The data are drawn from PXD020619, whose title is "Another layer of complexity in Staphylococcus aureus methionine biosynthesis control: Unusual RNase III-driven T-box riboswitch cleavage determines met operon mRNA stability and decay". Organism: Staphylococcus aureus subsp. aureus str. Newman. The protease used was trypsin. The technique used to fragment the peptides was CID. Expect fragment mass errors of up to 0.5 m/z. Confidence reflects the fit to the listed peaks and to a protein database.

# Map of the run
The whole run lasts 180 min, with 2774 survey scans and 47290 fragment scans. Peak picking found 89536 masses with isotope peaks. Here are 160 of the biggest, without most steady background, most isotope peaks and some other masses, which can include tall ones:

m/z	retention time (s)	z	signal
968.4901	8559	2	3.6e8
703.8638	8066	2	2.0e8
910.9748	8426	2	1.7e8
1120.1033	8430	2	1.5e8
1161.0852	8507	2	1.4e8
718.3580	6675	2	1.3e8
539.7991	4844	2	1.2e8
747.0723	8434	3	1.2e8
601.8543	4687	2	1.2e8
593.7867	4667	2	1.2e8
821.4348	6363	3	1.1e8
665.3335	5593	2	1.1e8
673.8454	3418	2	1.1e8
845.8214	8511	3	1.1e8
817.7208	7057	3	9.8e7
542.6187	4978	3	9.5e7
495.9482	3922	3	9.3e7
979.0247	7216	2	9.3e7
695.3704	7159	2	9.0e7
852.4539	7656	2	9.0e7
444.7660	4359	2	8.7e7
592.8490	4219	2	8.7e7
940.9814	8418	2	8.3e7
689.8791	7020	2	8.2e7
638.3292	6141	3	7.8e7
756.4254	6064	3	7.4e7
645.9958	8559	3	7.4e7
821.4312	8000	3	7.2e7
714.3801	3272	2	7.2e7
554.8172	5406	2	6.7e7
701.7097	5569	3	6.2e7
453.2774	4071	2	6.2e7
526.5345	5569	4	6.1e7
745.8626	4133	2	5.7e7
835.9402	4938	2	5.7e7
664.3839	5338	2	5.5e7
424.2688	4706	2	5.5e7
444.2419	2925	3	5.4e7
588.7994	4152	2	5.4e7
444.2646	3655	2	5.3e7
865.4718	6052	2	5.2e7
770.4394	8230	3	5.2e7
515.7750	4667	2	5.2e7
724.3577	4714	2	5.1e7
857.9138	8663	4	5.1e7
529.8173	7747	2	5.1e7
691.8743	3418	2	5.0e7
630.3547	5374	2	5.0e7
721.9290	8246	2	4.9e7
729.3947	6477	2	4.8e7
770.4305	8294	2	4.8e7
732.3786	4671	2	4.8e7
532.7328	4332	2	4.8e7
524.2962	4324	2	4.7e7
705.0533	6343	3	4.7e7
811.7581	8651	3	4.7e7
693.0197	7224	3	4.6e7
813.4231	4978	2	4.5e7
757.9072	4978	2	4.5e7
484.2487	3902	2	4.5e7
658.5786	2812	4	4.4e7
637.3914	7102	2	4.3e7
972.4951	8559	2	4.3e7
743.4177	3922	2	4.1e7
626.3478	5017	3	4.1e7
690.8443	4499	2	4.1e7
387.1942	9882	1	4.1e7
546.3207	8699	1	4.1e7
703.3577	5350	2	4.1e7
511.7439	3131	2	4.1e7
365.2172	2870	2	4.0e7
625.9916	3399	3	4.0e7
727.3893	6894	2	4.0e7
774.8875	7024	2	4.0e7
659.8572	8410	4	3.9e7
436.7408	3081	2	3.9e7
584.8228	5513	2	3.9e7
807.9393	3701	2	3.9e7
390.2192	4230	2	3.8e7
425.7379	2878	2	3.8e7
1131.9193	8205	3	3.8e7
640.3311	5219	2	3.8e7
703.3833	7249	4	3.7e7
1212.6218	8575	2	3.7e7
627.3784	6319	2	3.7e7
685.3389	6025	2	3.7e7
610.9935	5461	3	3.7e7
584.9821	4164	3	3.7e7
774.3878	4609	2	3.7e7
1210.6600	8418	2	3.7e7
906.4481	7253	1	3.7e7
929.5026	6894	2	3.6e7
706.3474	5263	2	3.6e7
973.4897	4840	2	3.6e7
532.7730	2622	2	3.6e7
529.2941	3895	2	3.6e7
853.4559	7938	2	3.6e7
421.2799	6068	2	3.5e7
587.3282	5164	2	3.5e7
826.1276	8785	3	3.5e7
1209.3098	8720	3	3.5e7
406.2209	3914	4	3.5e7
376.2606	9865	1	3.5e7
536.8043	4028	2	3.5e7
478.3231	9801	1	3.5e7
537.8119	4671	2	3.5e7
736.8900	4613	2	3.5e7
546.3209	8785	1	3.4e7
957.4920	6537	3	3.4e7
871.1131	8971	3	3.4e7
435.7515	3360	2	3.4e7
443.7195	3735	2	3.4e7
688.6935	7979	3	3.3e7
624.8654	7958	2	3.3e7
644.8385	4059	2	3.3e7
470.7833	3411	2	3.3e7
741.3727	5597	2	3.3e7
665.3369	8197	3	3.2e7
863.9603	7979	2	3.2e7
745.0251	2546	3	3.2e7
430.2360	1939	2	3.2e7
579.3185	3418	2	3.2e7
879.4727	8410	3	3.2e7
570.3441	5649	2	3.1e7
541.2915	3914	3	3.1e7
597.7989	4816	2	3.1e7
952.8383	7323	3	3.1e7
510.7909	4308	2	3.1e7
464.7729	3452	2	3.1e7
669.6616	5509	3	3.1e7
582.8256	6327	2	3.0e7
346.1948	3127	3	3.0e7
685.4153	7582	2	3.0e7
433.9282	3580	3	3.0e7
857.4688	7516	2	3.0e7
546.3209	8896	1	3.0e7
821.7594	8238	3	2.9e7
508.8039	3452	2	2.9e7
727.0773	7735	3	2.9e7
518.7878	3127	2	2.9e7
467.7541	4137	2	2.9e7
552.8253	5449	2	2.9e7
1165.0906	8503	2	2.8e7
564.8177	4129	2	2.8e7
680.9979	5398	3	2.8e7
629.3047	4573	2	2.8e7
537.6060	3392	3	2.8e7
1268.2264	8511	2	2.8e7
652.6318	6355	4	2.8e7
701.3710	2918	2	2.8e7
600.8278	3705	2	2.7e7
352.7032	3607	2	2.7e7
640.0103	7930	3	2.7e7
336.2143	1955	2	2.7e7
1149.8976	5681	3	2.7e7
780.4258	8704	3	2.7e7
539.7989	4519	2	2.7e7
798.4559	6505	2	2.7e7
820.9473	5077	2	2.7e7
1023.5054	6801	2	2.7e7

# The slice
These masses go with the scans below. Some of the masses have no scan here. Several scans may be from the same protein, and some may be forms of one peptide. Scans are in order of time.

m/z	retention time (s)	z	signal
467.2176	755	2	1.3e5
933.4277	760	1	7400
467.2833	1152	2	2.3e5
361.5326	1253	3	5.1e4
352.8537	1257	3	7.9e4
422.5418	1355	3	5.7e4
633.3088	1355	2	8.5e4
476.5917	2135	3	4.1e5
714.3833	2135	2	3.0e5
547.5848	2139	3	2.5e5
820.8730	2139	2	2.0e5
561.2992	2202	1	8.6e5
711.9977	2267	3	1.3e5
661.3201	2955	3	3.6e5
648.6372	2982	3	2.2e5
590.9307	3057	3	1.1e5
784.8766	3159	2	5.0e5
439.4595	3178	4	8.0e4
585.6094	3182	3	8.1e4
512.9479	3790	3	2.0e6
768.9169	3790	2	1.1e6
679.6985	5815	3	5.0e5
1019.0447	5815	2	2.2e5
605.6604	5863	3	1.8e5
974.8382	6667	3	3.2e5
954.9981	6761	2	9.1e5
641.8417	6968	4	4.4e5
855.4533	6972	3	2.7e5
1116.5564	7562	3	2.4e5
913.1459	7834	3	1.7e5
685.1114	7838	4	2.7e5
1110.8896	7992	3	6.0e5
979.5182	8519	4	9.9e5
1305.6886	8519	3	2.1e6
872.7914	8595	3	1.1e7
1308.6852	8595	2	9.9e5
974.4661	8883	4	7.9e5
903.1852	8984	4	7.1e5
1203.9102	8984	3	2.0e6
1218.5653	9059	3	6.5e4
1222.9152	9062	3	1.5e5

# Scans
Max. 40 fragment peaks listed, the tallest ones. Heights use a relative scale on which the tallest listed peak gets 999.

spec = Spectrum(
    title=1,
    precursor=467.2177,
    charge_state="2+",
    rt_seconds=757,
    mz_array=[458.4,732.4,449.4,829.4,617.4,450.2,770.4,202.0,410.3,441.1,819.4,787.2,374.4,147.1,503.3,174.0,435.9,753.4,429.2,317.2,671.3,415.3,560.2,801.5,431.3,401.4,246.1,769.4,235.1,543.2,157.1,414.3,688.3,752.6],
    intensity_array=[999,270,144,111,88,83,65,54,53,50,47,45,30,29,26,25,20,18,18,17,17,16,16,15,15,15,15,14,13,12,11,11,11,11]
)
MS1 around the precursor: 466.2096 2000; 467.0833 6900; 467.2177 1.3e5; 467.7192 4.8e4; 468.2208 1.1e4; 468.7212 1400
Best hit: NSDNEQVK - 99%
Fragment annotation: 147.1 [y1], 174.0 [a2], 202.0 [b2], 374.4 [y3], 410.3 [y7(2+)], 458.4 [prec-18(2+)], 503.3 [y4], 560.2 [b5], 617.4 [y5], 688.3 [b6], 732.4 [y6], 770.4 [b7-17], 787.2 [b7], 819.4 [y7]

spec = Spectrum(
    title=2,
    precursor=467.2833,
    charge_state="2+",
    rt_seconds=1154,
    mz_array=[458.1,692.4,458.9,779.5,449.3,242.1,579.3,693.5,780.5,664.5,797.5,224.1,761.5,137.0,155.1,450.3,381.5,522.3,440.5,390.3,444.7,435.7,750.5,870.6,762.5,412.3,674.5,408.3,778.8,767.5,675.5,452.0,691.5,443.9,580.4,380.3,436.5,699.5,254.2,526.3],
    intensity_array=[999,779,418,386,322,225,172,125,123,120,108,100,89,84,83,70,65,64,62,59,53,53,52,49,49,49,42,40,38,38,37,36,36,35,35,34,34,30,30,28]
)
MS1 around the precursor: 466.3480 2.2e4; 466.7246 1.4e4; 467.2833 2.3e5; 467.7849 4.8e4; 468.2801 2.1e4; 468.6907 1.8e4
Best hit: R[+10.0083]QINGLSK[+8.0142] - 99%
Fragment annotation: 137.0 [y1-18], 155.1 [y1], 224.1 [y2-18], 242.1 [y2], 380.3 [a3], 390.3 [b3-18], 408.3 [b3], 412.3 [y4], 458.1 [prec-18(2+)], 522.3 [b4], 526.3 [y5], 579.3 [b5], 580.4 [b5 13C], 664.5 [a6], 674.5 [b6-18], 692.4 [b6], 693.5 [b6 13C], 750.5 [y7-17], 761.5 [b7-18], 767.5 [y7], 779.5 [b7], 780.5 [b7 13C]

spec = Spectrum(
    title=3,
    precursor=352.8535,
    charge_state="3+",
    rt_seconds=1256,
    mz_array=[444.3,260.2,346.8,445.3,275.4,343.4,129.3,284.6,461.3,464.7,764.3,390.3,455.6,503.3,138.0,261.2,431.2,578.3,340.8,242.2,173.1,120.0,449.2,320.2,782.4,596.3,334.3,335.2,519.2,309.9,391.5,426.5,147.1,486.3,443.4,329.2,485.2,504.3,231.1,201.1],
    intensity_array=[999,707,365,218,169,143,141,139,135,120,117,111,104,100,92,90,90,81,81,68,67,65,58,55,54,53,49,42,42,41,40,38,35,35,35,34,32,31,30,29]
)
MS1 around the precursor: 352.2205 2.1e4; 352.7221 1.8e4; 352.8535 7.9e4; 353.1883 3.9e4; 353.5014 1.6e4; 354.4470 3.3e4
Best hit: ERYFADKK - 99%
Fragment annotation: 120.0 [imm F], 138.0 [y2(2+)], 147.1 [y1], 231.1 [y4(2+)], 334.3 [b5(2+)], 346.8 [prec-18(3+)], 390.3 [y3], 431.2 [b3-18], 444.3 [y4-17], 445.3 [y4-17 13C], 449.2 [b3], 461.3 [y4], 464.7 [y7(2+)], 578.3 [b4-18], 596.3 [b4], 764.3 [b6-18], 782.4 [b6]

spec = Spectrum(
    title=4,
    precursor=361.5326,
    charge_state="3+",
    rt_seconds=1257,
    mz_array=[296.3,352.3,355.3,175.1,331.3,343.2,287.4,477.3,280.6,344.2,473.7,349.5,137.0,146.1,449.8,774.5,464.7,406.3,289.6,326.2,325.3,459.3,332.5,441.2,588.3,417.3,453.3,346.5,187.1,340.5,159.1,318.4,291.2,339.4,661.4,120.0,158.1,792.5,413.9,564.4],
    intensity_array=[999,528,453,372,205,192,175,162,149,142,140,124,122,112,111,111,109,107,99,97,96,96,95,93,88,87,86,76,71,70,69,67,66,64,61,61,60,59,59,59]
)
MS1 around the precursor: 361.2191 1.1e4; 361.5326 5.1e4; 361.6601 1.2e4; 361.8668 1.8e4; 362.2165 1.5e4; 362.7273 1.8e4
Best hit: ER[+10.0083]YFADK[+8.0142]K[+8.0142] - 99%
Fragment annotation: 120.0 [imm F], 146.1 [y2(2+)], 291.2 [y2], 296.3 [b2], 339.4 [b5(2+)], 406.3 [y3], 441.2 [b3-18], 459.3 [b3], 464.7 [b7(2+)], 477.3 [y4 or y7(2+)], 588.3 [b4-18], 774.5 [b6-18], 792.5 [b6]

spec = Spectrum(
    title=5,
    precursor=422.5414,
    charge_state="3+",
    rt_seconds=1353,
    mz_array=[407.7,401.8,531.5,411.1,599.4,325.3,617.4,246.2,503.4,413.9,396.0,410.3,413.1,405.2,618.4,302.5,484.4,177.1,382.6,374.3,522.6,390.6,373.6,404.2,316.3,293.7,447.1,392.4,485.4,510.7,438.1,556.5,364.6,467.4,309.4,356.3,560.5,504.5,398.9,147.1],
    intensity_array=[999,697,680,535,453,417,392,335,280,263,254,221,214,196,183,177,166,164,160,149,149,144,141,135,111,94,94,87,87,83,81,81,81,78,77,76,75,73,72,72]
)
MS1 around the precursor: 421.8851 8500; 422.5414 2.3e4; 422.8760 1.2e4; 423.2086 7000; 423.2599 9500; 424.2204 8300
Compared with scan 1, this peptide measures about 332.18 Da heavier. The peaks in common include scan 1's y1, y3, y4, y5 and y7(2+).
Best hit: [+57.0215]-FKNSDNEQVK - 85%
Fragment annotation: 147.1 [y1], 177.1 [a1], 246.2 [y2], 309.4 [y5(2+)], 316.3 [b5-18(2+) or b2-17], 325.3 [b5(2+)], 356.3 [y3-18], 374.3 [y3], 382.6 [b6(2+)], 410.3 [y7(2+)], 447.1 [b7(2+) or b3], 467.4 [y8(2+)], 503.4 [y4], 504.5 [y4 13C], 510.7 [b8(2+)], 531.5 [y9(2+)], 560.5 [b9(2+)], 617.4 [y5], 618.4 [y5 13C]

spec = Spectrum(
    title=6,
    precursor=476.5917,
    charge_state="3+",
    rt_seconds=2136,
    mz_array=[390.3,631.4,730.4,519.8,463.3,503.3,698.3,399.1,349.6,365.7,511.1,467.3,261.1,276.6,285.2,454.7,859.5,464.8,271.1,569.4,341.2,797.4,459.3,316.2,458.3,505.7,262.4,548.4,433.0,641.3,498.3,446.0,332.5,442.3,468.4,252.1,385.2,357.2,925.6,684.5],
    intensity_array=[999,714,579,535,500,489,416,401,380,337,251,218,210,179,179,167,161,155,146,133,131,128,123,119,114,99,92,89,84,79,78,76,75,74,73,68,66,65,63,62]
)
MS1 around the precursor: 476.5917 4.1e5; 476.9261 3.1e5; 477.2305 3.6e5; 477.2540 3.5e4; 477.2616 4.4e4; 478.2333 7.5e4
Best hit: IRNNAEVQLGADK - 99%
Fragment annotation: 285.2 [b5(2+)], 316.2 [y6(2+) or y3-17], 349.6 [b6(2+)], 365.7 [y7(2+)], 390.3 [y4], 399.1 [b7(2+)], 454.7 [b8-17(2+) or b8-18(2+)], 463.3 [b8(2+)], 498.3 [b4], 503.3 [y5], 519.8 [b9(2+)], 548.4 [b10(2+)], 569.4 [b5], 631.4 [y6], 641.3 [b12(2+)], 698.3 [b6], 730.4 [y7], 797.4 [b7], 859.5 [y8], 925.6 [b8]

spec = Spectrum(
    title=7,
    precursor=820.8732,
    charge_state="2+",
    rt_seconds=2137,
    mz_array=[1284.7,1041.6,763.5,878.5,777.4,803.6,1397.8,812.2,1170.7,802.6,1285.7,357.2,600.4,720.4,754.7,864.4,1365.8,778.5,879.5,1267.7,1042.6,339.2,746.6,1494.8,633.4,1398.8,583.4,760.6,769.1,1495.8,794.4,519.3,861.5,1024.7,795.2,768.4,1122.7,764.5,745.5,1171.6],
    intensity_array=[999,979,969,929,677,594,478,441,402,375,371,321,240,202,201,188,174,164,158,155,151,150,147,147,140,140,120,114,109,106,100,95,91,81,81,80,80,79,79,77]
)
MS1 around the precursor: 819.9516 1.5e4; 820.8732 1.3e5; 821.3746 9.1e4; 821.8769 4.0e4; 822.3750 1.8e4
Best hit: DKINEYTGSNNEEK - 99%
Fragment annotation: 339.2 [b3-18], 357.2 [b3], 519.3 [y4], 583.4 [b5-17], 600.4 [b5], 633.4 [y5], 720.4 [y6], 745.5 [b6-18], 746.6 [b6-17], 754.7 [y13-18(2+)], 763.5 [b6], 764.5 [b6 13C], 777.4 [y7], 778.5 [y7 13C], 812.2 [prec-18(2+)], 861.5 [y8-17], 864.4 [b7], 878.5 [y8], 879.5 [y8 13C], 1041.6 [y9], 1042.6 [y9 13C], 1122.7 [b10], 1170.7 [y10], 1171.6 [y10 13C], 1267.7 [y11-17], 1284.7 [y11], 1285.7 [y11 13C], 1365.8 [b12], 1397.8 [y12], 1398.8 [y12 13C], 1494.8 [b13], 1495.8 [b13 13C]

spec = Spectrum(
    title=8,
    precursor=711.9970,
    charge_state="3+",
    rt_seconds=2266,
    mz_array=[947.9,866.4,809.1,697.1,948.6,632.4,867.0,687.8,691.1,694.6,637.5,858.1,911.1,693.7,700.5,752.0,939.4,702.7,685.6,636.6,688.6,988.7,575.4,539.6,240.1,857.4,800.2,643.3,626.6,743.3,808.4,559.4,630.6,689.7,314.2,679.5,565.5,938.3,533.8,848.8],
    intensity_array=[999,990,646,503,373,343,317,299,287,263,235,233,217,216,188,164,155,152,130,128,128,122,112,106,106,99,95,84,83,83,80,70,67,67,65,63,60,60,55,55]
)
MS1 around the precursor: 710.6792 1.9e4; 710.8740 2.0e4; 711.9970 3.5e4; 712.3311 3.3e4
Best hit: unassigned

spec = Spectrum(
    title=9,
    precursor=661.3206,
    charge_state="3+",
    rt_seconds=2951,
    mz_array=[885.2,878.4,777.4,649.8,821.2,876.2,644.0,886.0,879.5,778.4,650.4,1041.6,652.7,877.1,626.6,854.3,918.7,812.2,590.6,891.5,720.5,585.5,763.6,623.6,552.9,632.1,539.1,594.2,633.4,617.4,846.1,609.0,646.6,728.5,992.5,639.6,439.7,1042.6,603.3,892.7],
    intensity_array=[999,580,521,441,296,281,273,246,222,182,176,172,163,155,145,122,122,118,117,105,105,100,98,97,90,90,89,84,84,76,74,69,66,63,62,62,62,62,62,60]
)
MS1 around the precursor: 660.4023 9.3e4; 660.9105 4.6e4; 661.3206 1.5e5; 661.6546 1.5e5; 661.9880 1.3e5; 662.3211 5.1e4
Compared with scan 7, the neutral mass is about 341.21 Da heavier. Shared peaks include scan 7's y6, y7, y8 and y9.
Best hit: NVKDKINEYTGSNNEEK - 99%
Fragment annotation: 439.7 [y8(2+)], 552.9 [b9(2+)], 585.5 [b5], 590.6 [y15(3+)], 603.3 [b10(2+)], 632.1 [b11(2+)], 720.5 [y6], 763.6 [y13(2+)], 777.4 [y7], 778.4 [y7 13C], 821.2 [y14(2+)], 854.3 [b15(2+)], 878.4 [y8], 879.5 [y8 13C], 885.2 [y15(2+)], 918.7 [b16(2+)], 1041.6 [y9], 1042.6 [y9 13C]

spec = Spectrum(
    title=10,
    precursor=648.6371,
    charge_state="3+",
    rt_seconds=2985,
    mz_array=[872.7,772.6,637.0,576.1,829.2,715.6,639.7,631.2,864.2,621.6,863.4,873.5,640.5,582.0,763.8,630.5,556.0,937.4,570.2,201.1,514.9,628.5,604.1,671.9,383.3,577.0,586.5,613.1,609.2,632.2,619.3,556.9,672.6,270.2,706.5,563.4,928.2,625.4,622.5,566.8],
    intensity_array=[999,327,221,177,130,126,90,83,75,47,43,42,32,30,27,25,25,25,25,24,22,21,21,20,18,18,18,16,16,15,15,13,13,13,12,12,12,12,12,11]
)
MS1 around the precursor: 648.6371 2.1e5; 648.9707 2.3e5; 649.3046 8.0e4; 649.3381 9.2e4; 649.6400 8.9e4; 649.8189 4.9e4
Best hit: AESINSTYEHQTSYVSK - 99%
Fragment annotation: 201.1 [b2], 576.1 [y15-18(3+)], 582.0 [y15(3+)], 621.6 [y10(2+)], 631.2 [b11(2+)], 715.6 [y12(2+)], 772.6 [y13(2+)], 829.2 [y14(2+)], 863.4 [y15-18(2+)], 872.7 [y15(2+)]

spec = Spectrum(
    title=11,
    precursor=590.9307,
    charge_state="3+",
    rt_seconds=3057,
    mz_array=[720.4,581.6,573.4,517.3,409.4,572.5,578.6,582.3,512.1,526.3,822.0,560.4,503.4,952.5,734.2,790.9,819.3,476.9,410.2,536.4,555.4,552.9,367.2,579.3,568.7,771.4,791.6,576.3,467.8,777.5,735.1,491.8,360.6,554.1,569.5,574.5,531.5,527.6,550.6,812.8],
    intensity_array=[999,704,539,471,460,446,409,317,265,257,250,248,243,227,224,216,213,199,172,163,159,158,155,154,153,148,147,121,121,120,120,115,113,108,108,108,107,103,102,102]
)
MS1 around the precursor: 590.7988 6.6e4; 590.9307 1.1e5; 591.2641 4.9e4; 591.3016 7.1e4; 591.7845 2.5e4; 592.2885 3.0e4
Best hit: GATSH[+57.0215]YDYVC[+57.0215]NEVAK - 55% / GATSHYD[+57.0215]YVC[+57.0215]NEVAK - 10% / [+57.0215]-GATSHYDYVC[+57.0215]NEVAK - 5%
Fragment annotation (first sequence): 467.8 [b8-18(2+)], 476.9 [b8(2+)], 491.8 [y8(2+)], 517.3 [b9-18(2+)], 526.3 [b9(2+)], 560.4 [y5], 720.4 [y6], 771.4 [y12(2+) or b7-18], 777.5 [b13(2+)], 819.3 [y7], 822.0 [y13(2+)], 952.5 [b8]

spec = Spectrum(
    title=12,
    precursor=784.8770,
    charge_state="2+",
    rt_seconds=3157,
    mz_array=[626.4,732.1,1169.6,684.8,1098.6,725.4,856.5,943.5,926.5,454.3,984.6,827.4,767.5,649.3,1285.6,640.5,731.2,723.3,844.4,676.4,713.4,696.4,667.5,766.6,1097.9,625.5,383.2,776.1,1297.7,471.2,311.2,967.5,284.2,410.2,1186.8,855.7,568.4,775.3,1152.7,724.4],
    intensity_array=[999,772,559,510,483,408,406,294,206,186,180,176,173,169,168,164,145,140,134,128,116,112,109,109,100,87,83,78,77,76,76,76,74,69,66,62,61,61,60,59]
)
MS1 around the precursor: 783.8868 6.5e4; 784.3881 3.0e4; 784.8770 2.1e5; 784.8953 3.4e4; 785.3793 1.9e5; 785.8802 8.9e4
Best hit: AEAQANQMVGDAVEK[+8.0142] - 99%
Fragment annotation: 284.2 [y2], 383.2 [b4-17 or y3], 454.3 [b5-17 or y4], 471.2 [b5], 568.4 [b6-17], 626.4 [y6], 640.5 [y12-18(2+)], 649.3 [y12(2+)], 684.8 [y13(2+)], 696.4 [b7-17], 713.4 [b7], 725.4 [y7], 776.1 [prec-18(2+)], 827.4 [b8-17], 844.4 [b8], 856.5 [y8], 926.5 [b9-17], 943.5 [b9], 967.5 [y9-17], 984.6 [y9], 1098.6 [y10], 1152.7 [y11-17], 1169.6 [y11], 1285.6 [b13], 1297.7 [y12]

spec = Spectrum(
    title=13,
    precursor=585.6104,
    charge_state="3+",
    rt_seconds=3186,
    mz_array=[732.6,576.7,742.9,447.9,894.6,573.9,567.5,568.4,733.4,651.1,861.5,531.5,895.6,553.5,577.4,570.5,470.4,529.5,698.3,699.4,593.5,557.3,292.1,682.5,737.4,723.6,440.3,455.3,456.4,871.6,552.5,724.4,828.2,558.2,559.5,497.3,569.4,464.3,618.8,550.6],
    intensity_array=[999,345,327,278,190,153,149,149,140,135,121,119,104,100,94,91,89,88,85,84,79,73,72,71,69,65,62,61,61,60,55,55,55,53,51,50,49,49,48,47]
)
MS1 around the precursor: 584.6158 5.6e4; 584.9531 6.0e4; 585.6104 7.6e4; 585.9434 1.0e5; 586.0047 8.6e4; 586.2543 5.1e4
Best hit: YKYDGAYPDEIQHR - 99%
Fragment annotation: 292.1 [b2], 440.3 [y3], 447.9 [y7(2+)], 455.3 [b3], 529.5 [y8(2+)], 531.5 [y13(3+)], 553.5 [y4], 570.5 [b4], 651.1 [y11(2+)], 682.5 [y5], 698.3 [b6], 732.6 [y12(2+)], 861.5 [b7], 894.6 [y7], 895.6 [y7 13C]

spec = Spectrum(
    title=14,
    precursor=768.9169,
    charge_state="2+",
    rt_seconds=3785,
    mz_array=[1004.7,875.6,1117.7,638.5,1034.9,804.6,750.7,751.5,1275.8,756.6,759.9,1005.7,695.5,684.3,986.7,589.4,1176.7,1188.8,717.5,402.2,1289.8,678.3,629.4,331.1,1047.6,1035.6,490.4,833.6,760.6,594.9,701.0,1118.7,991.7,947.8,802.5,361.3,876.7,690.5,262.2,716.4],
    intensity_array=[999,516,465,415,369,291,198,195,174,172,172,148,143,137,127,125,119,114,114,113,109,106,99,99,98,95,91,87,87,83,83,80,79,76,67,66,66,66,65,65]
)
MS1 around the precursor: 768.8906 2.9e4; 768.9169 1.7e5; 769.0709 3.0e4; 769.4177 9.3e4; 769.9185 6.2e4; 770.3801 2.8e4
Best hit: FNSAIEASKVELTK - 99%
Fragment annotation: 262.2 [b2], 331.1 [b3-18], 361.3 [y3], 402.2 [b4-18], 490.4 [y4], 589.4 [y5], 594.9 [y11(2+)], 629.4 [y12-18(2+)], 638.5 [y12(2+)], 695.5 [y13(2+)], 716.4 [b7-17], 717.5 [y6], 759.9 [prec-18(2+)], 802.5 [b8-18], 804.6 [y7], 875.6 [y8], 876.7 [y8 13C], 986.7 [y9-18], 1004.7 [y9], 1005.7 [y9 13C], 1047.6 [b10], 1117.7 [y10], 1118.7 [y10 13C], 1176.7 [b11], 1188.8 [y11], 1275.8 [y12], 1289.8 [b12]

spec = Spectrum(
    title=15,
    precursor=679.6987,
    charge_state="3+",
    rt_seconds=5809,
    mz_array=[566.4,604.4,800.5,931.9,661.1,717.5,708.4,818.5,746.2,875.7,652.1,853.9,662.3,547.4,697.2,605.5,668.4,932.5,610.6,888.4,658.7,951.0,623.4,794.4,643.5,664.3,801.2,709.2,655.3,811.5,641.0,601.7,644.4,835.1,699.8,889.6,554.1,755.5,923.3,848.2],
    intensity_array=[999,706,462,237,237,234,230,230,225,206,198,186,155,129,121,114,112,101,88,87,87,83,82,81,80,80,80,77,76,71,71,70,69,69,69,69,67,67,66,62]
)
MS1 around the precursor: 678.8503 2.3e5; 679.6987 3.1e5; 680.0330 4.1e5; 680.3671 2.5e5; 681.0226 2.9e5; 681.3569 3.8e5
Best hit: KLASSGNYDAVITLGC[+57.0215]VIR - 90%
Fragment annotation: 547.4 [y4], 604.4 [y5], 605.5 [y5 13C], 610.6 [b12(2+)], 652.1 [b13-18(2+)], 661.1 [b13(2+)], 708.4 [b14-18(2+)], 717.5 [y6], 746.2 [b15(2+)], 800.5 [y7-18], 818.5 [y7], 875.7 [b17(2+)]

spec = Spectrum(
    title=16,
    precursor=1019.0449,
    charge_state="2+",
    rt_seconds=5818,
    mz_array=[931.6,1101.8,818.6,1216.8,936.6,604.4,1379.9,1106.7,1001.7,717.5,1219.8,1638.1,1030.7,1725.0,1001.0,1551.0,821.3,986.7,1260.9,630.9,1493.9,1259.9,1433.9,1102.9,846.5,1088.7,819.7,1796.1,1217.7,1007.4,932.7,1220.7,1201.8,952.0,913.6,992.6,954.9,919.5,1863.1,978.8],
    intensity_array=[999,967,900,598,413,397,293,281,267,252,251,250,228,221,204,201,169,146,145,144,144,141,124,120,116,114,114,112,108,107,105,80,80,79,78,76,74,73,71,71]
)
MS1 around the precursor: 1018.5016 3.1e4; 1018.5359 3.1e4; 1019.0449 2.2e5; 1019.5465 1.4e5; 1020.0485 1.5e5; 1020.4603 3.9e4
The same neutral mass as scan 15, in a different charge state and at about the same time. Shared peaks include scan 15's y5, y6 and y7.
Best hit: KLASSGNYDAVITLGC[+57.0215]VIR - 99%
Fragment annotation: 604.4 [y5], 717.5 [y6], 818.6 [y7], 913.6 [y8-18], 919.5 [b9-17], 931.6 [y8], 932.7 [y8 13C], 936.6 [b9], 954.9 [y18(2+)], 1030.7 [y9], 1088.7 [b11-18], 1101.8 [y10], 1102.9 [y10 13C], 1106.7 [b11], 1201.8 [b12-18], 1216.8 [y11], 1217.7 [y11 13C], 1219.8 [b12], 1220.7 [b12 13C], 1379.9 [y12], 1433.9 [b14], 1493.9 [y13], 1551.0 [y14], 1638.1 [y15], 1725.0 [y16], 1796.1 [y17], 1863.1 [b18]

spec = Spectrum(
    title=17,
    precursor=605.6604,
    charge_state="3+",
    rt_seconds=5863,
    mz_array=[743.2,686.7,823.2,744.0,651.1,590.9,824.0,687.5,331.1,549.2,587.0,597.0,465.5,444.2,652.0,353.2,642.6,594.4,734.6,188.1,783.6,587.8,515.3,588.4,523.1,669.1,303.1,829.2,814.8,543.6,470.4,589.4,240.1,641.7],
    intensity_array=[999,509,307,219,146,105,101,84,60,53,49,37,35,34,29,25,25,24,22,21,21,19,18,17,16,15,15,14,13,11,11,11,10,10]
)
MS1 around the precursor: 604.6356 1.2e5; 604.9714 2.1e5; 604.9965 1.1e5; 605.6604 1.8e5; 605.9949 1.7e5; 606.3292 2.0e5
Best hit: [+57.0215]-LC[+57.0215]LAQQDIFRPQLR - 85%
Fragment annotation: 331.1 [b2], 444.2 [b3], 465.5 [y7(2+)], 549.2 [y13(3+)], 587.0 [y9(2+)], 651.1 [y10(2+)], 686.7 [y11(2+)], 743.2 [y12(2+)], 823.2 [y13(2+)]

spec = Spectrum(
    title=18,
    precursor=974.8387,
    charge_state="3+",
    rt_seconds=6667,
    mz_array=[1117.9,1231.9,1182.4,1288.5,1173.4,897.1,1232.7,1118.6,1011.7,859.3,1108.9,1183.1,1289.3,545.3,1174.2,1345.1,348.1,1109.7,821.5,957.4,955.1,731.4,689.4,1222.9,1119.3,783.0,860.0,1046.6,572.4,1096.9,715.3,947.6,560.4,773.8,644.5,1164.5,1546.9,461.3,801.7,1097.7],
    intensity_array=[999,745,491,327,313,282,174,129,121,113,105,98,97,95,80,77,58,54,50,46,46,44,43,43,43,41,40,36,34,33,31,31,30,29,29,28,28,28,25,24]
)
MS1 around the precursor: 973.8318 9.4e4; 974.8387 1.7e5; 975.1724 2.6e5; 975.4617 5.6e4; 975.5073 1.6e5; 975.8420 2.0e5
Best hit: AYLLVEPDLTFDKNEKVTDVEGEVAK - 90%
Fragment annotation: 348.1 [b3], 461.3 [b4], 560.4 [b5], 689.4 [b6], 731.4 [y7], 773.8 [y14(2+)], 821.5 [y22(3+)], 859.3 [y23(3+)], 897.1 [y24(3+)], 947.6 [y9], 955.1 [y17(2+)], 1011.7 [y18(2+)], 1046.6 [y10], 1108.9 [y20-18(2+) or y20-17(2+)], 1117.9 [y20(2+)], 1173.4 [y21-18(2+) or y21-17(2+)], 1182.4 [y21(2+)], 1231.9 [y22(2+)], 1288.5 [y23(2+)]

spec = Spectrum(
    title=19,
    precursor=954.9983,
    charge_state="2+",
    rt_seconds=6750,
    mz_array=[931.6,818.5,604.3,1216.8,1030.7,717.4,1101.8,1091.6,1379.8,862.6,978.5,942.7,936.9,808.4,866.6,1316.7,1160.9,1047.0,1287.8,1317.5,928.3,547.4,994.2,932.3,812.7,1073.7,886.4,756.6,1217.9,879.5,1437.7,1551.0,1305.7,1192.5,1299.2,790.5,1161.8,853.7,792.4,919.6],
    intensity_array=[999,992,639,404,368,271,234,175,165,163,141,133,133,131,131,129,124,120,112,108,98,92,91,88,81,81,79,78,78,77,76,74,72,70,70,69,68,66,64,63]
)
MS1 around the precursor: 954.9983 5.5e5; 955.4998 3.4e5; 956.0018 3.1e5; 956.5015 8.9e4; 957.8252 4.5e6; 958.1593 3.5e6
Against scan 15, this peptide measures about 128.09 Da lighter. Shared peaks include scan 15's y4, y5, y6 and y7.
Best hit: LASSGNYDAVITLGC[+57.0215]VIR - 99%
Fragment annotation: 547.4 [y4], 604.3 [y5], 717.4 [y6], 790.5 [b8-18], 808.4 [b8], 818.5 [y7], 879.5 [b9], 931.6 [y8], 978.5 [b10], 1030.7 [y9], 1073.7 [b11-18], 1091.6 [b11], 1101.8 [y10], 1216.8 [y11], 1217.9 [y11 13C], 1287.8 [b13-18], 1305.7 [b13], 1379.8 [y12], 1551.0 [y14]

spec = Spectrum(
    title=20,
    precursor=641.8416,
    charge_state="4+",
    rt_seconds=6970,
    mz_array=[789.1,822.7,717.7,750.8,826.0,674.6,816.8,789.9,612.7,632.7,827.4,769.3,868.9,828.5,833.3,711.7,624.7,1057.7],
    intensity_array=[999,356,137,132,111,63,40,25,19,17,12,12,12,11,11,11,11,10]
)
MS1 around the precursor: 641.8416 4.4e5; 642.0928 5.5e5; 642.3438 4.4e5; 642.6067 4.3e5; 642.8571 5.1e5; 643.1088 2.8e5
Best hit: VTDVEGEVAKFNSAIEASKVELTK - 90%
Fragment annotation: 674.6 [y19(3+)], 717.7 [y20(3+) or y6], 750.8 [y21(3+)], 789.1 [y22(3+)], 822.7 [y23(3+)]

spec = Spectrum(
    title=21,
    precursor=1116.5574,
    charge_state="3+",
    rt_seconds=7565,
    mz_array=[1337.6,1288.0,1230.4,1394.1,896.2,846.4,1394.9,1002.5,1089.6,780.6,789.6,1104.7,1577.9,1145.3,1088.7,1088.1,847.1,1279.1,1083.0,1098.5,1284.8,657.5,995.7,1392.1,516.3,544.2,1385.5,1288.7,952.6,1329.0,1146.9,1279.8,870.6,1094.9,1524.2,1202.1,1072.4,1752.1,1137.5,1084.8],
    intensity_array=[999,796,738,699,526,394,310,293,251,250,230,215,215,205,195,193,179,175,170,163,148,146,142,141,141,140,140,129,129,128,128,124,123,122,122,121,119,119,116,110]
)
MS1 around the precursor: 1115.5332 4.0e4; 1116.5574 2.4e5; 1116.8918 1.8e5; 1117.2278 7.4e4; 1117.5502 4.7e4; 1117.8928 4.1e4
Best hit: QGDM[+15.9949]IIVDGLNGDVIVNPTEDELIAYQDKR as its M+1 isotope - 65% / QGDM[+15.9949]IIVDGLN[+0.9840]GDVIVNPTEDELIAYQDKR - 15% / QGDM[+15.9949]IIVDGLNGDVIVN[+0.9840]PTEDELIAYQDKR - 10%
Fragment annotation (first sequence): 544.2 [b5-17], 780.6 [y6 or y13-18(2+)], 789.6 [y13(2+)], 846.4 [y14(2+)], 896.2 [y15(2+)], 952.6 [y16(2+)], 1002.5 [y17(2+)], 1088.1 [y19(2+)], 1145.3 [y20(2+)], 1202.1 [y21(2+)], 1230.4 [y22(2+)], 1288.0 [y23(2+)], 1337.6 [y24(2+)], 1392.1 [b26-18(2+)], 1394.1 [y25(2+)], 1524.2 [y27(2+)], 1577.9 [y13 or b29-18(2+)]

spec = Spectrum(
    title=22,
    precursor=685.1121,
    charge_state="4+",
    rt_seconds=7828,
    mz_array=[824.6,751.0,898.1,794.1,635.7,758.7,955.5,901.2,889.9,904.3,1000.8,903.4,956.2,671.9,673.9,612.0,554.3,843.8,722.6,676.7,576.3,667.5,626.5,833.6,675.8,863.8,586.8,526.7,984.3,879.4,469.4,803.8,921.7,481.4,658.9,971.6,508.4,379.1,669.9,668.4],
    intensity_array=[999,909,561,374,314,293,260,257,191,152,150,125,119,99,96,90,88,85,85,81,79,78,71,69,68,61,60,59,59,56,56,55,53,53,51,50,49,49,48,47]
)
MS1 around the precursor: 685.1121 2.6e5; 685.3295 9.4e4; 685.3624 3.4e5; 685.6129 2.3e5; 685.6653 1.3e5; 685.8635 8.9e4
Best hit: HDVNEDNIDVAFVPGAFEIPLVAKK - 90%
Fragment annotation: 469.4 [b8(2+)], 526.7 [b9(2+)], 576.3 [b10(2+)], 586.8 [y11(2+)], 612.0 [b11(2+)], 635.7 [y12(2+)], 758.7 [y14(2+)], 794.1 [y15(2+)], 843.8 [y16(2+)], 901.2 [y17(2+)]

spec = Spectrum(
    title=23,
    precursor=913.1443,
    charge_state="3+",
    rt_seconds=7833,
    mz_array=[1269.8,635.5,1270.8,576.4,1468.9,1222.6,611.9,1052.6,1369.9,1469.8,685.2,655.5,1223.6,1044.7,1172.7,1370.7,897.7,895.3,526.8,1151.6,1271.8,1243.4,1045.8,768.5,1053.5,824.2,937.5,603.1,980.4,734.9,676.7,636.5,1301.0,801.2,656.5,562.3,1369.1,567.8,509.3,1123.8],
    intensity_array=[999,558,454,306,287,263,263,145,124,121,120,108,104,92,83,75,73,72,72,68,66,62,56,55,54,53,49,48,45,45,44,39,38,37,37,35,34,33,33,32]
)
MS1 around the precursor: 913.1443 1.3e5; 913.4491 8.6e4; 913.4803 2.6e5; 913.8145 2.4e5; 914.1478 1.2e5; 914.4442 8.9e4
Same neutral mass as scan 22, in a different charge state and at about the same time. Recurring here: scan 22's b9(2+), b10(2+), b11(2+) and y12(2+).
Best hit: HDVNEDNIDVAFVPGAFEIPLVAKK - 99%
Fragment annotation: 526.8 [b9(2+)], 576.4 [b10(2+)], 611.9 [b11(2+)], 635.5 [y12(2+)], 655.5 [y6], 656.5 [y6 13C], 685.2 [y13(2+)], 734.9 [b13(2+)], 768.5 [y7], 897.7 [y8], 937.5 [b8], 1044.7 [y9], 1045.8 [y9 13C], 1052.6 [b9], 1053.5 [b9 13C], 1151.6 [b10], 1172.7 [y11], 1222.6 [b11], 1223.6 [b11 13C], 1243.4 [y23(2+)], 1269.8 [y12], 1270.8 [y12 13C], 1301.0 [y24(2+)], 1369.9 [b12], 1370.7 [b12 13C], 1468.9 [b13], 1469.8 [b13 13C]

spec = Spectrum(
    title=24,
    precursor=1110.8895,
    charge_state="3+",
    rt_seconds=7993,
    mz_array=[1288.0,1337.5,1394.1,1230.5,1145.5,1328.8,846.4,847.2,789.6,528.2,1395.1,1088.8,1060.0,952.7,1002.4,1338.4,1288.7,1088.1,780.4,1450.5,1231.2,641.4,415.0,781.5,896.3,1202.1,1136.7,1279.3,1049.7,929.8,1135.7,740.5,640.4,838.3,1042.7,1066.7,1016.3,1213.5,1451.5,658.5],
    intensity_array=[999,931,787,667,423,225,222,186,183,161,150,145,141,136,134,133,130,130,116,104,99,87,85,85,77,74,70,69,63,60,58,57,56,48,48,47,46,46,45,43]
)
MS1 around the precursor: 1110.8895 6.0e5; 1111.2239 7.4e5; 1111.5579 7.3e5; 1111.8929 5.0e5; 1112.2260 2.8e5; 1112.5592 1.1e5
Best hit: QGDMIIVDGLNGDVIVNPTEDELIAYQDKR - 99%
Fragment annotation: 528.2 [b5-17 or y4-18], 640.4 [b6-18], 641.4 [b6-17], 658.5 [b6], 740.5 [b7-17], 780.4 [y6], 789.6 [y13(2+)], 846.4 [y14(2+)], 896.3 [y15(2+)], 929.8 [y25(3+)], 952.7 [y16(2+)], 1002.4 [y17(2+)], 1042.7 [b10], 1060.0 [y18(2+)], 1088.1 [y19(2+)], 1135.7 [y9], 1145.5 [y20(2+)], 1202.1 [y21(2+)], 1213.5 [b12], 1230.5 [y22(2+)], 1288.0 [y23(2+)], 1328.8 [b13 or y24-17(2+)], 1337.5 [y24(2+)], 1394.1 [y25(2+)], 1450.5 [y26(2+)]

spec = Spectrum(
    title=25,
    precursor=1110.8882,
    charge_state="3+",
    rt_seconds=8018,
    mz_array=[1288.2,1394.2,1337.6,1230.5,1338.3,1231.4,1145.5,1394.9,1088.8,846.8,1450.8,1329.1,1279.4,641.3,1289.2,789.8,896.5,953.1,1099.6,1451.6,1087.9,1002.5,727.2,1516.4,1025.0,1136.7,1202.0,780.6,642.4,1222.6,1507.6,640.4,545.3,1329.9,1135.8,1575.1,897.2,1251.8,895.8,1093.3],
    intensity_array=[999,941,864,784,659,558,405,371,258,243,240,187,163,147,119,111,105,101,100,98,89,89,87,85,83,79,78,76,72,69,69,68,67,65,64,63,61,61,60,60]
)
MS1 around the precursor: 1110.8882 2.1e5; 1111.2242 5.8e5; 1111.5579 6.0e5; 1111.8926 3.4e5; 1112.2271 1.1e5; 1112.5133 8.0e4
The same precursor as scan 24 and at about the same time. Recurring here: that scan's y14(2+), y19(2+), y20(2+), y21(2+), y22(2+), y24(2+), y25(2+) and y26(2+).
Best hit: QGDMIIVDGLNGDVIVNPTEDELIAYQDKR - 90%
Fragment annotation: 545.3 [b5], 640.4 [b6-18], 641.3 [b6-17], 642.4 [b6-17 13C], 780.6 [y6], 789.8 [y13(2+)], 846.8 [y14(2+)], 895.8 [y15(2+)], 1087.9 [y19(2+)], 1135.8 [y9], 1145.5 [y20(2+)], 1202.0 [y21(2+)], 1230.5 [y22(2+)], 1337.6 [y24(2+)], 1394.2 [y25(2+)], 1450.8 [y26(2+)]

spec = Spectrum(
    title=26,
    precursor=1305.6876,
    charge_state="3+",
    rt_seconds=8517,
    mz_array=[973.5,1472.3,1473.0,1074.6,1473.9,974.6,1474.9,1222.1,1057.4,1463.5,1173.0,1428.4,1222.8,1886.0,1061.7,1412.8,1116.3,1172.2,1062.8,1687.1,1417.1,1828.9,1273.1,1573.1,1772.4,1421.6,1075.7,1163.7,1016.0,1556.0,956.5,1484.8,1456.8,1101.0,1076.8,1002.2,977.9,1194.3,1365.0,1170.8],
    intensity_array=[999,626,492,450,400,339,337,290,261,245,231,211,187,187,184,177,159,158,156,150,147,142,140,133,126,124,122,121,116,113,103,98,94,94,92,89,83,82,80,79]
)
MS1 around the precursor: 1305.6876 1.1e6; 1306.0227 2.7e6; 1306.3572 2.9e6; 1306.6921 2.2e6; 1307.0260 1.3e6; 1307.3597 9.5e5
Best hit: VLSHILGVELPNPSMIDESVVIVGNDLTPSDTAQLNK - 90%
Fragment annotation: 973.5 [y9 or b18(2+)], 1057.4 [b20-18(2+)], 1061.7 [b10], 1062.8 [b10 13C], 1074.6 [y10], 1075.7 [y10 13C], 1170.8 [y11-17], 1172.2 [b22(2+)], 1222.1 [b23(2+)], 1273.1 [b12 or y36(3+)], 1365.0 [b26(2+)], 1417.1 [y13], 1421.6 [b27(2+)], 1456.8 [y14-17 or b14], 1472.3 [b28(2+)], 1573.1 [y15]

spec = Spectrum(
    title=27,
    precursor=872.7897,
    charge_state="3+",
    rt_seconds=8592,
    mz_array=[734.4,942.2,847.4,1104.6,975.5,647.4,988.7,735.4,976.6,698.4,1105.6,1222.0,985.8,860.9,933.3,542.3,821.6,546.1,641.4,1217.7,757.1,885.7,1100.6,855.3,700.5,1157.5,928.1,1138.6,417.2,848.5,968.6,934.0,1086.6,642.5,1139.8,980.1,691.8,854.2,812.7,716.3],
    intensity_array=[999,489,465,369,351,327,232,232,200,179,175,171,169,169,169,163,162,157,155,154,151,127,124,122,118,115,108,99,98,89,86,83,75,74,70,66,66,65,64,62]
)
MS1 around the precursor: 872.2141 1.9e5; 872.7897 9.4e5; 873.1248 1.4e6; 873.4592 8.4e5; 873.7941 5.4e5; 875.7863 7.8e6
Best hit: VKNGLEPTEVANFLEQLSTEIER - 99%
Fragment annotation: 417.2 [y3], 641.4 [b6], 642.5 [b6 13C], 647.4 [y5], 700.5 [b13(2+)], 716.3 [y6-18], 734.4 [y6], 735.4 [y6 13C], 757.1 [b14(2+)], 821.6 [b15(2+)], 847.4 [y7], 848.5 [y7 13C], 885.7 [b16(2+)], 942.2 [b17(2+)], 968.6 [b9], 975.5 [y8], 976.6 [y8 13C], 985.8 [b18(2+)], 988.7 [y17(2+)], 1086.6 [y9-18], 1100.6 [b20(2+) or y19-18(2+)], 1104.6 [y9], 1105.6 [y9 13C], 1138.6 [b11], 1157.5 [b21(2+)], 1217.7 [y10], 1222.0 [b22(2+)]

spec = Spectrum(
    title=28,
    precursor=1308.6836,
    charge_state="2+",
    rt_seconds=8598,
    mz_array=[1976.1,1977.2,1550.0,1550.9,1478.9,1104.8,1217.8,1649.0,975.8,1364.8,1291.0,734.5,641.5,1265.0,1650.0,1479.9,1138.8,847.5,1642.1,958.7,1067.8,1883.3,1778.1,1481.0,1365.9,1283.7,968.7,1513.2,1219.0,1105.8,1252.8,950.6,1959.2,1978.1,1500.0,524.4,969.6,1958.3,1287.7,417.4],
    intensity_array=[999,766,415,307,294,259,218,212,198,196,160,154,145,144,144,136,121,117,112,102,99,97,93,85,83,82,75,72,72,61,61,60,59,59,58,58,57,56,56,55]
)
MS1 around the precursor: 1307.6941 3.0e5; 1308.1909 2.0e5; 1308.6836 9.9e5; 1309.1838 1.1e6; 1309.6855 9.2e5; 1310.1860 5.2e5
The same neutral mass as scan 27, in a different charge state and at about the same time. Recurring here: scan 27's b9, b11, y3, y6, y7, y8, y9 and y10.
Best hit: VKNGLEPTEVANFLEQLSTEIER - 99%
Fragment annotation: 417.4 [y3], 641.5 [b6], 734.5 [y6], 847.5 [y7], 950.6 [b9-18], 958.7 [y8-17], 968.7 [b9], 969.6 [b9 13C], 975.8 [y8], 1067.8 [b10], 1104.8 [y9], 1105.8 [y9 13C], 1138.8 [b11], 1217.8 [y10], 1219.0 [y10 13C], 1252.8 [b12], 1364.8 [y11], 1365.9 [y11 13C], 1478.9 [y12], 1479.9 [y12 13C], 1550.0 [y13], 1550.9 [y13 13C], 1642.1 [b15], 1649.0 [y14], 1650.0 [y14 13C], 1778.1 [y15], 1883.3 [b17], 1958.3 [y17-18], 1959.2 [y17-18 13C], 1976.1 [y17], 1977.2 [y17 13C]

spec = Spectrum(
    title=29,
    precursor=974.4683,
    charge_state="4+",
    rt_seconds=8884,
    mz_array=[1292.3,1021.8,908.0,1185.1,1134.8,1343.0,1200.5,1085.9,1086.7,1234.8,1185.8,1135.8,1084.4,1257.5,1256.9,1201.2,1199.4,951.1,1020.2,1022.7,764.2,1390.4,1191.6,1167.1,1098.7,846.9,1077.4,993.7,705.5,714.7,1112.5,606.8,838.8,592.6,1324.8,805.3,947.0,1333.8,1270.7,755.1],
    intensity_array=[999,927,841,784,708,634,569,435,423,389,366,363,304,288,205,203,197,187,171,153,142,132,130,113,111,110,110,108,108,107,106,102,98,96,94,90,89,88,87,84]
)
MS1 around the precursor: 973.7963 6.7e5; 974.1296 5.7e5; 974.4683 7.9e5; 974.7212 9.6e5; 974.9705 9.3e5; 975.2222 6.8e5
Best hit: IKNENANAATALTDVTTQFVTIFESMDNEYMKER - 60%
Fragment annotation: 606.8 [b12(2+)], 714.7 [b14(2+)], 764.2 [b15(2+)], 993.7 [b19-18(2+)], 1020.2 [y16(2+)], 1084.4 [y8], 1098.7 [b11], 1134.8 [y18(2+)], 1185.1 [y19(2+)], 1234.8 [y20(2+)], 1292.3 [y21(2+)], 1333.8 [y22-18(2+)], 1343.0 [y22(2+)]

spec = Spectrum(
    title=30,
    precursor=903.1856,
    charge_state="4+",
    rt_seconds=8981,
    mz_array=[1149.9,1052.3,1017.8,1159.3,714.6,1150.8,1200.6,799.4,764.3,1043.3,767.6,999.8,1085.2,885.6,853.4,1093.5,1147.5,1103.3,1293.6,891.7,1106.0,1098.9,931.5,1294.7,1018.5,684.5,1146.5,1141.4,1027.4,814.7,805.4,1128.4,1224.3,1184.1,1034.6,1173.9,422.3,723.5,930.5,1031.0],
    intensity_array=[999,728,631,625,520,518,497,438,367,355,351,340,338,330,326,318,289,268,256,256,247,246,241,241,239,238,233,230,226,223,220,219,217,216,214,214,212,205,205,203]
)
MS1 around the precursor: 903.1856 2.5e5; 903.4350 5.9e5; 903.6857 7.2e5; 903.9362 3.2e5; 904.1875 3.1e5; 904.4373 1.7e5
Best hit: IKNENANAATALTDVTTQFVTIFESMDNEYMK - 90%
Fragment annotation: 684.5 [y5], 714.6 [b14(2+)], 764.3 [b15(2+)], 799.4 [y6], 814.7 [b16(2+)], 930.5 [y7], 1017.8 [y8], 1052.3 [b20(2+)], 1098.9 [b11], 1146.5 [y9], 1149.9 [y19(2+)], 1159.3 [b22(2+)], 1293.6 [y10], 1294.7 [y10 13C]

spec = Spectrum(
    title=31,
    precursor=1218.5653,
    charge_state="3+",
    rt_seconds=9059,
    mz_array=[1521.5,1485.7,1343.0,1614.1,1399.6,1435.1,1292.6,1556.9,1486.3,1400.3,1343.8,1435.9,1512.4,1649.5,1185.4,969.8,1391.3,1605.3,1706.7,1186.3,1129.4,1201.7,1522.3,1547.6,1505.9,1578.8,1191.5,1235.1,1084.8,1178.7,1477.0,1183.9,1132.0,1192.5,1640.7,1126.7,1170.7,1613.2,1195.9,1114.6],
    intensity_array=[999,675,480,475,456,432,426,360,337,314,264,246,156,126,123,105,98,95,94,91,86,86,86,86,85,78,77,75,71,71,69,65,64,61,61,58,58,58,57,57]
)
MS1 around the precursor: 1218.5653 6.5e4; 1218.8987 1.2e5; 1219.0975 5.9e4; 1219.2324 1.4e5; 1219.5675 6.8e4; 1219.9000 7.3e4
Best hit: NENANAATALTDVTTQFVTIFESMDNEYMKER - 90%
Fragment annotation: 1185.4 [y19(2+)], 1235.1 [y20(2+)], 1292.6 [y21(2+)], 1343.0 [y22(2+) or b25(2+)], 1391.3 [b26-18(2+)], 1399.6 [y23(2+)], 1400.3 [b26(2+)], 1435.1 [y24(2+)], 1485.7 [y25(2+)], 1578.8 [y12], 1613.2 [y28(2+)]

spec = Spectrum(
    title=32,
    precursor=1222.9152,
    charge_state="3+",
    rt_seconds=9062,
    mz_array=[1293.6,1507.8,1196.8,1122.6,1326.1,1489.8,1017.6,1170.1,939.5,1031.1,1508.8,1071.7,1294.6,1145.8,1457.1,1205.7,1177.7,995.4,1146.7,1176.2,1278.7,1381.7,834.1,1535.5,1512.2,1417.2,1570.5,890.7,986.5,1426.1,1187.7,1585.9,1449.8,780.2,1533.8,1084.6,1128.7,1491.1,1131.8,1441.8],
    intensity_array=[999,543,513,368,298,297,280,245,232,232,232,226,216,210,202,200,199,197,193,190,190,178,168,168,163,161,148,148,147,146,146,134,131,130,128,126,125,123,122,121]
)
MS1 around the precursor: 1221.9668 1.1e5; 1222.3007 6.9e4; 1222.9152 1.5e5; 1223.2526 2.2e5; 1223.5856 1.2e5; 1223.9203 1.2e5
Best hit: [+57.0215]-IKNENANAATALTDVTTQFVTIFESMDNEYMK - 35%
Fragment annotation: 834.1 [b16-18(2+)], 1017.6 [y8], 1031.1 [b19(2+)], 1071.7 [b20-18(2+)], 1084.6 [b10], 1122.6 [b21-18(2+) or b21-17(2+)], 1187.7 [b22(2+)], 1293.6 [y10], 1294.6 [y10 13C], 1326.1 [b24(2+)], 1489.8 [y12-18], 1507.8 [y12], 1508.8 [y12 13C]

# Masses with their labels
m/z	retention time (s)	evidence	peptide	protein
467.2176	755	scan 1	NSDNEQVK	Uncharacterized protein (A0A0H3KGW2)
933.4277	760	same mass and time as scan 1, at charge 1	NSDNEQVK	Uncharacterized protein (A0A0H3KGW2)
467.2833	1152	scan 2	R[+10.0083]QINGLSK[+8.0142]	ptsI
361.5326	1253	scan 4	ER[+10.0083]YFADK[+8.0142]K[+8.0142]	ptsI
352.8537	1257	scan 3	ERYFADKK	ptsI
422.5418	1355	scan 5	[+57.0215]-FKNSDNEQVK	Uncharacterized protein (A0A0H3KGW2)
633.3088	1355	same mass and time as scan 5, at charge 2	[+57.0215]-FKNSDNEQVK	Uncharacterized protein (A0A0H3KGW2)
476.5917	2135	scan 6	IRNNAEVQLGADK	ptsI
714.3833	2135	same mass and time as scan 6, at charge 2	IRNNAEVQLGADK	ptsI
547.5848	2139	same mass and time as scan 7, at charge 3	DKINEYTGSNNEEK	Uncharacterized protein (A0A0H3KGW2)
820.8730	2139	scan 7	DKINEYTGSNNEEK	Uncharacterized protein (A0A0H3KGW2)
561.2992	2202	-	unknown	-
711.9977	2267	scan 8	unknown	-
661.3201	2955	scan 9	NVKDKINEYTGSNNEEK	Uncharacterized protein (A0A0H3KGW2)
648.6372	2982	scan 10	AESINSTYEHQTSYVSK	pabB
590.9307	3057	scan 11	GATSH[+57.0215]YDYVC[+57.0215]NEVAK (uncertain)	ribH, if the peptide is right
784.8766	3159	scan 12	AEAQANQMVGDAVEK[+8.0142]	Uncharacterized protein (A0A0H3KFX5)
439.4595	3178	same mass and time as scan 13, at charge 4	YKYDGAYPDEIQHR	GTP diphosphokinase (A0A0H3KBW0)
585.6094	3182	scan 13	YKYDGAYPDEIQHR	GTP diphosphokinase (A0A0H3KBW0)
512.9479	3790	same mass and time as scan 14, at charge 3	FNSAIEASKVELTK	ptsI
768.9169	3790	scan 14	FNSAIEASKVELTK	ptsI
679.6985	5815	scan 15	KLASSGNYDAVITLGC[+57.0215]VIR	ribH
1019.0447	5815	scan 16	KLASSGNYDAVITLGC[+57.0215]VIR	ribH
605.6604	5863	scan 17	[+57.0215]-LC[+57.0215]LAQQDIFRPQLR	ptsI
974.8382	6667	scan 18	AYLLVEPDLTFDKNEKVTDVEGEVAK	ptsI
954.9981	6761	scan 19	LASSGNYDAVITLGC[+57.0215]VIR	ribH
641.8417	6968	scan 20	VTDVEGEVAKFNSAIEASKVELTK	ptsI
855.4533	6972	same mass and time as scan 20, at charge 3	VTDVEGEVAKFNSAIEASKVELTK	ptsI
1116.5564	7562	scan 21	QGDM[+15.9949]IIVDGLNGDVIVNPTEDELIAYQDKR as its M+1 isotope (uncertain)	ptsI
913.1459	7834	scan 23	HDVNEDNIDVAFVPGAFEIPLVAKK	ribH
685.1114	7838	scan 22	HDVNEDNIDVAFVPGAFEIPLVAKK	ribH
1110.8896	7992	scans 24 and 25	QGDMIIVDGLNGDVIVNPTEDELIAYQDKR	ptsI
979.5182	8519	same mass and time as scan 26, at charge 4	VLSHILGVELPNPSMIDESVVIVGNDLTPSDTAQLNK	ptsI
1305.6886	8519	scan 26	VLSHILGVELPNPSMIDESVVIVGNDLTPSDTAQLNK	ptsI
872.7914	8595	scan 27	VKNGLEPTEVANFLEQLSTEIER	Uncharacterized protein (A0A0H3KFX5)
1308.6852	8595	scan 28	VKNGLEPTEVANFLEQLSTEIER	Uncharacterized protein (A0A0H3KFX5)
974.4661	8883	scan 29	IKNENANAATALTDVTTQFVTIFESMDNEYMKER (uncertain)	ptsI, if the peptide is right
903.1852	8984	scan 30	IKNENANAATALTDVTTQFVTIFESMDNEYMK	ptsI
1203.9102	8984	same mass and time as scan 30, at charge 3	IKNENANAATALTDVTTQFVTIFESMDNEYMK	ptsI
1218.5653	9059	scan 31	NENANAATALTDVTTQFVTIFESMDNEYMKER	ptsI
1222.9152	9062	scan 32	[+57.0215]-IKNENANAATALTDVTTQFVTIFESMDNEYMK (only a guess)	ptsI, if the peptide is right

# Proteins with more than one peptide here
- Scans 1, 5, 7 and 9: 4 peptides of Uncharacterized protein (NWMN_1526, A0A0H3KGW2). These scans cover residues 14-40 of its 48 residues.
- Scans 2, 3, 4, 6, 14, 17, 18, 20, 21, 24, 25, 26, 30 and 31: 11 peptides of Phosphoenolpyruvate-protein phosphotransferase (ptsI, P51183). These scans cover residues 19-71, 95-128, 139-175, 216-253, 364-377 and 537-544 of its 572 residues. Scans 29 and 32 may belong here too.
- Scans 12, 27 and 28: 2 peptides of Uncharacterized protein (NWMN_1102, A0A0H3KFX5). These scans cover residues 16-38 and 96-110 of its 205 residues.
- Scans 15, 16, 19, 22 and 23: 3 peptides of 6,7-dimethyl-8-ribityllumazine synthase (ribH, A6QHU9). These scans cover residues 40-82 of its 154 residues. Scan 11 may belong here too.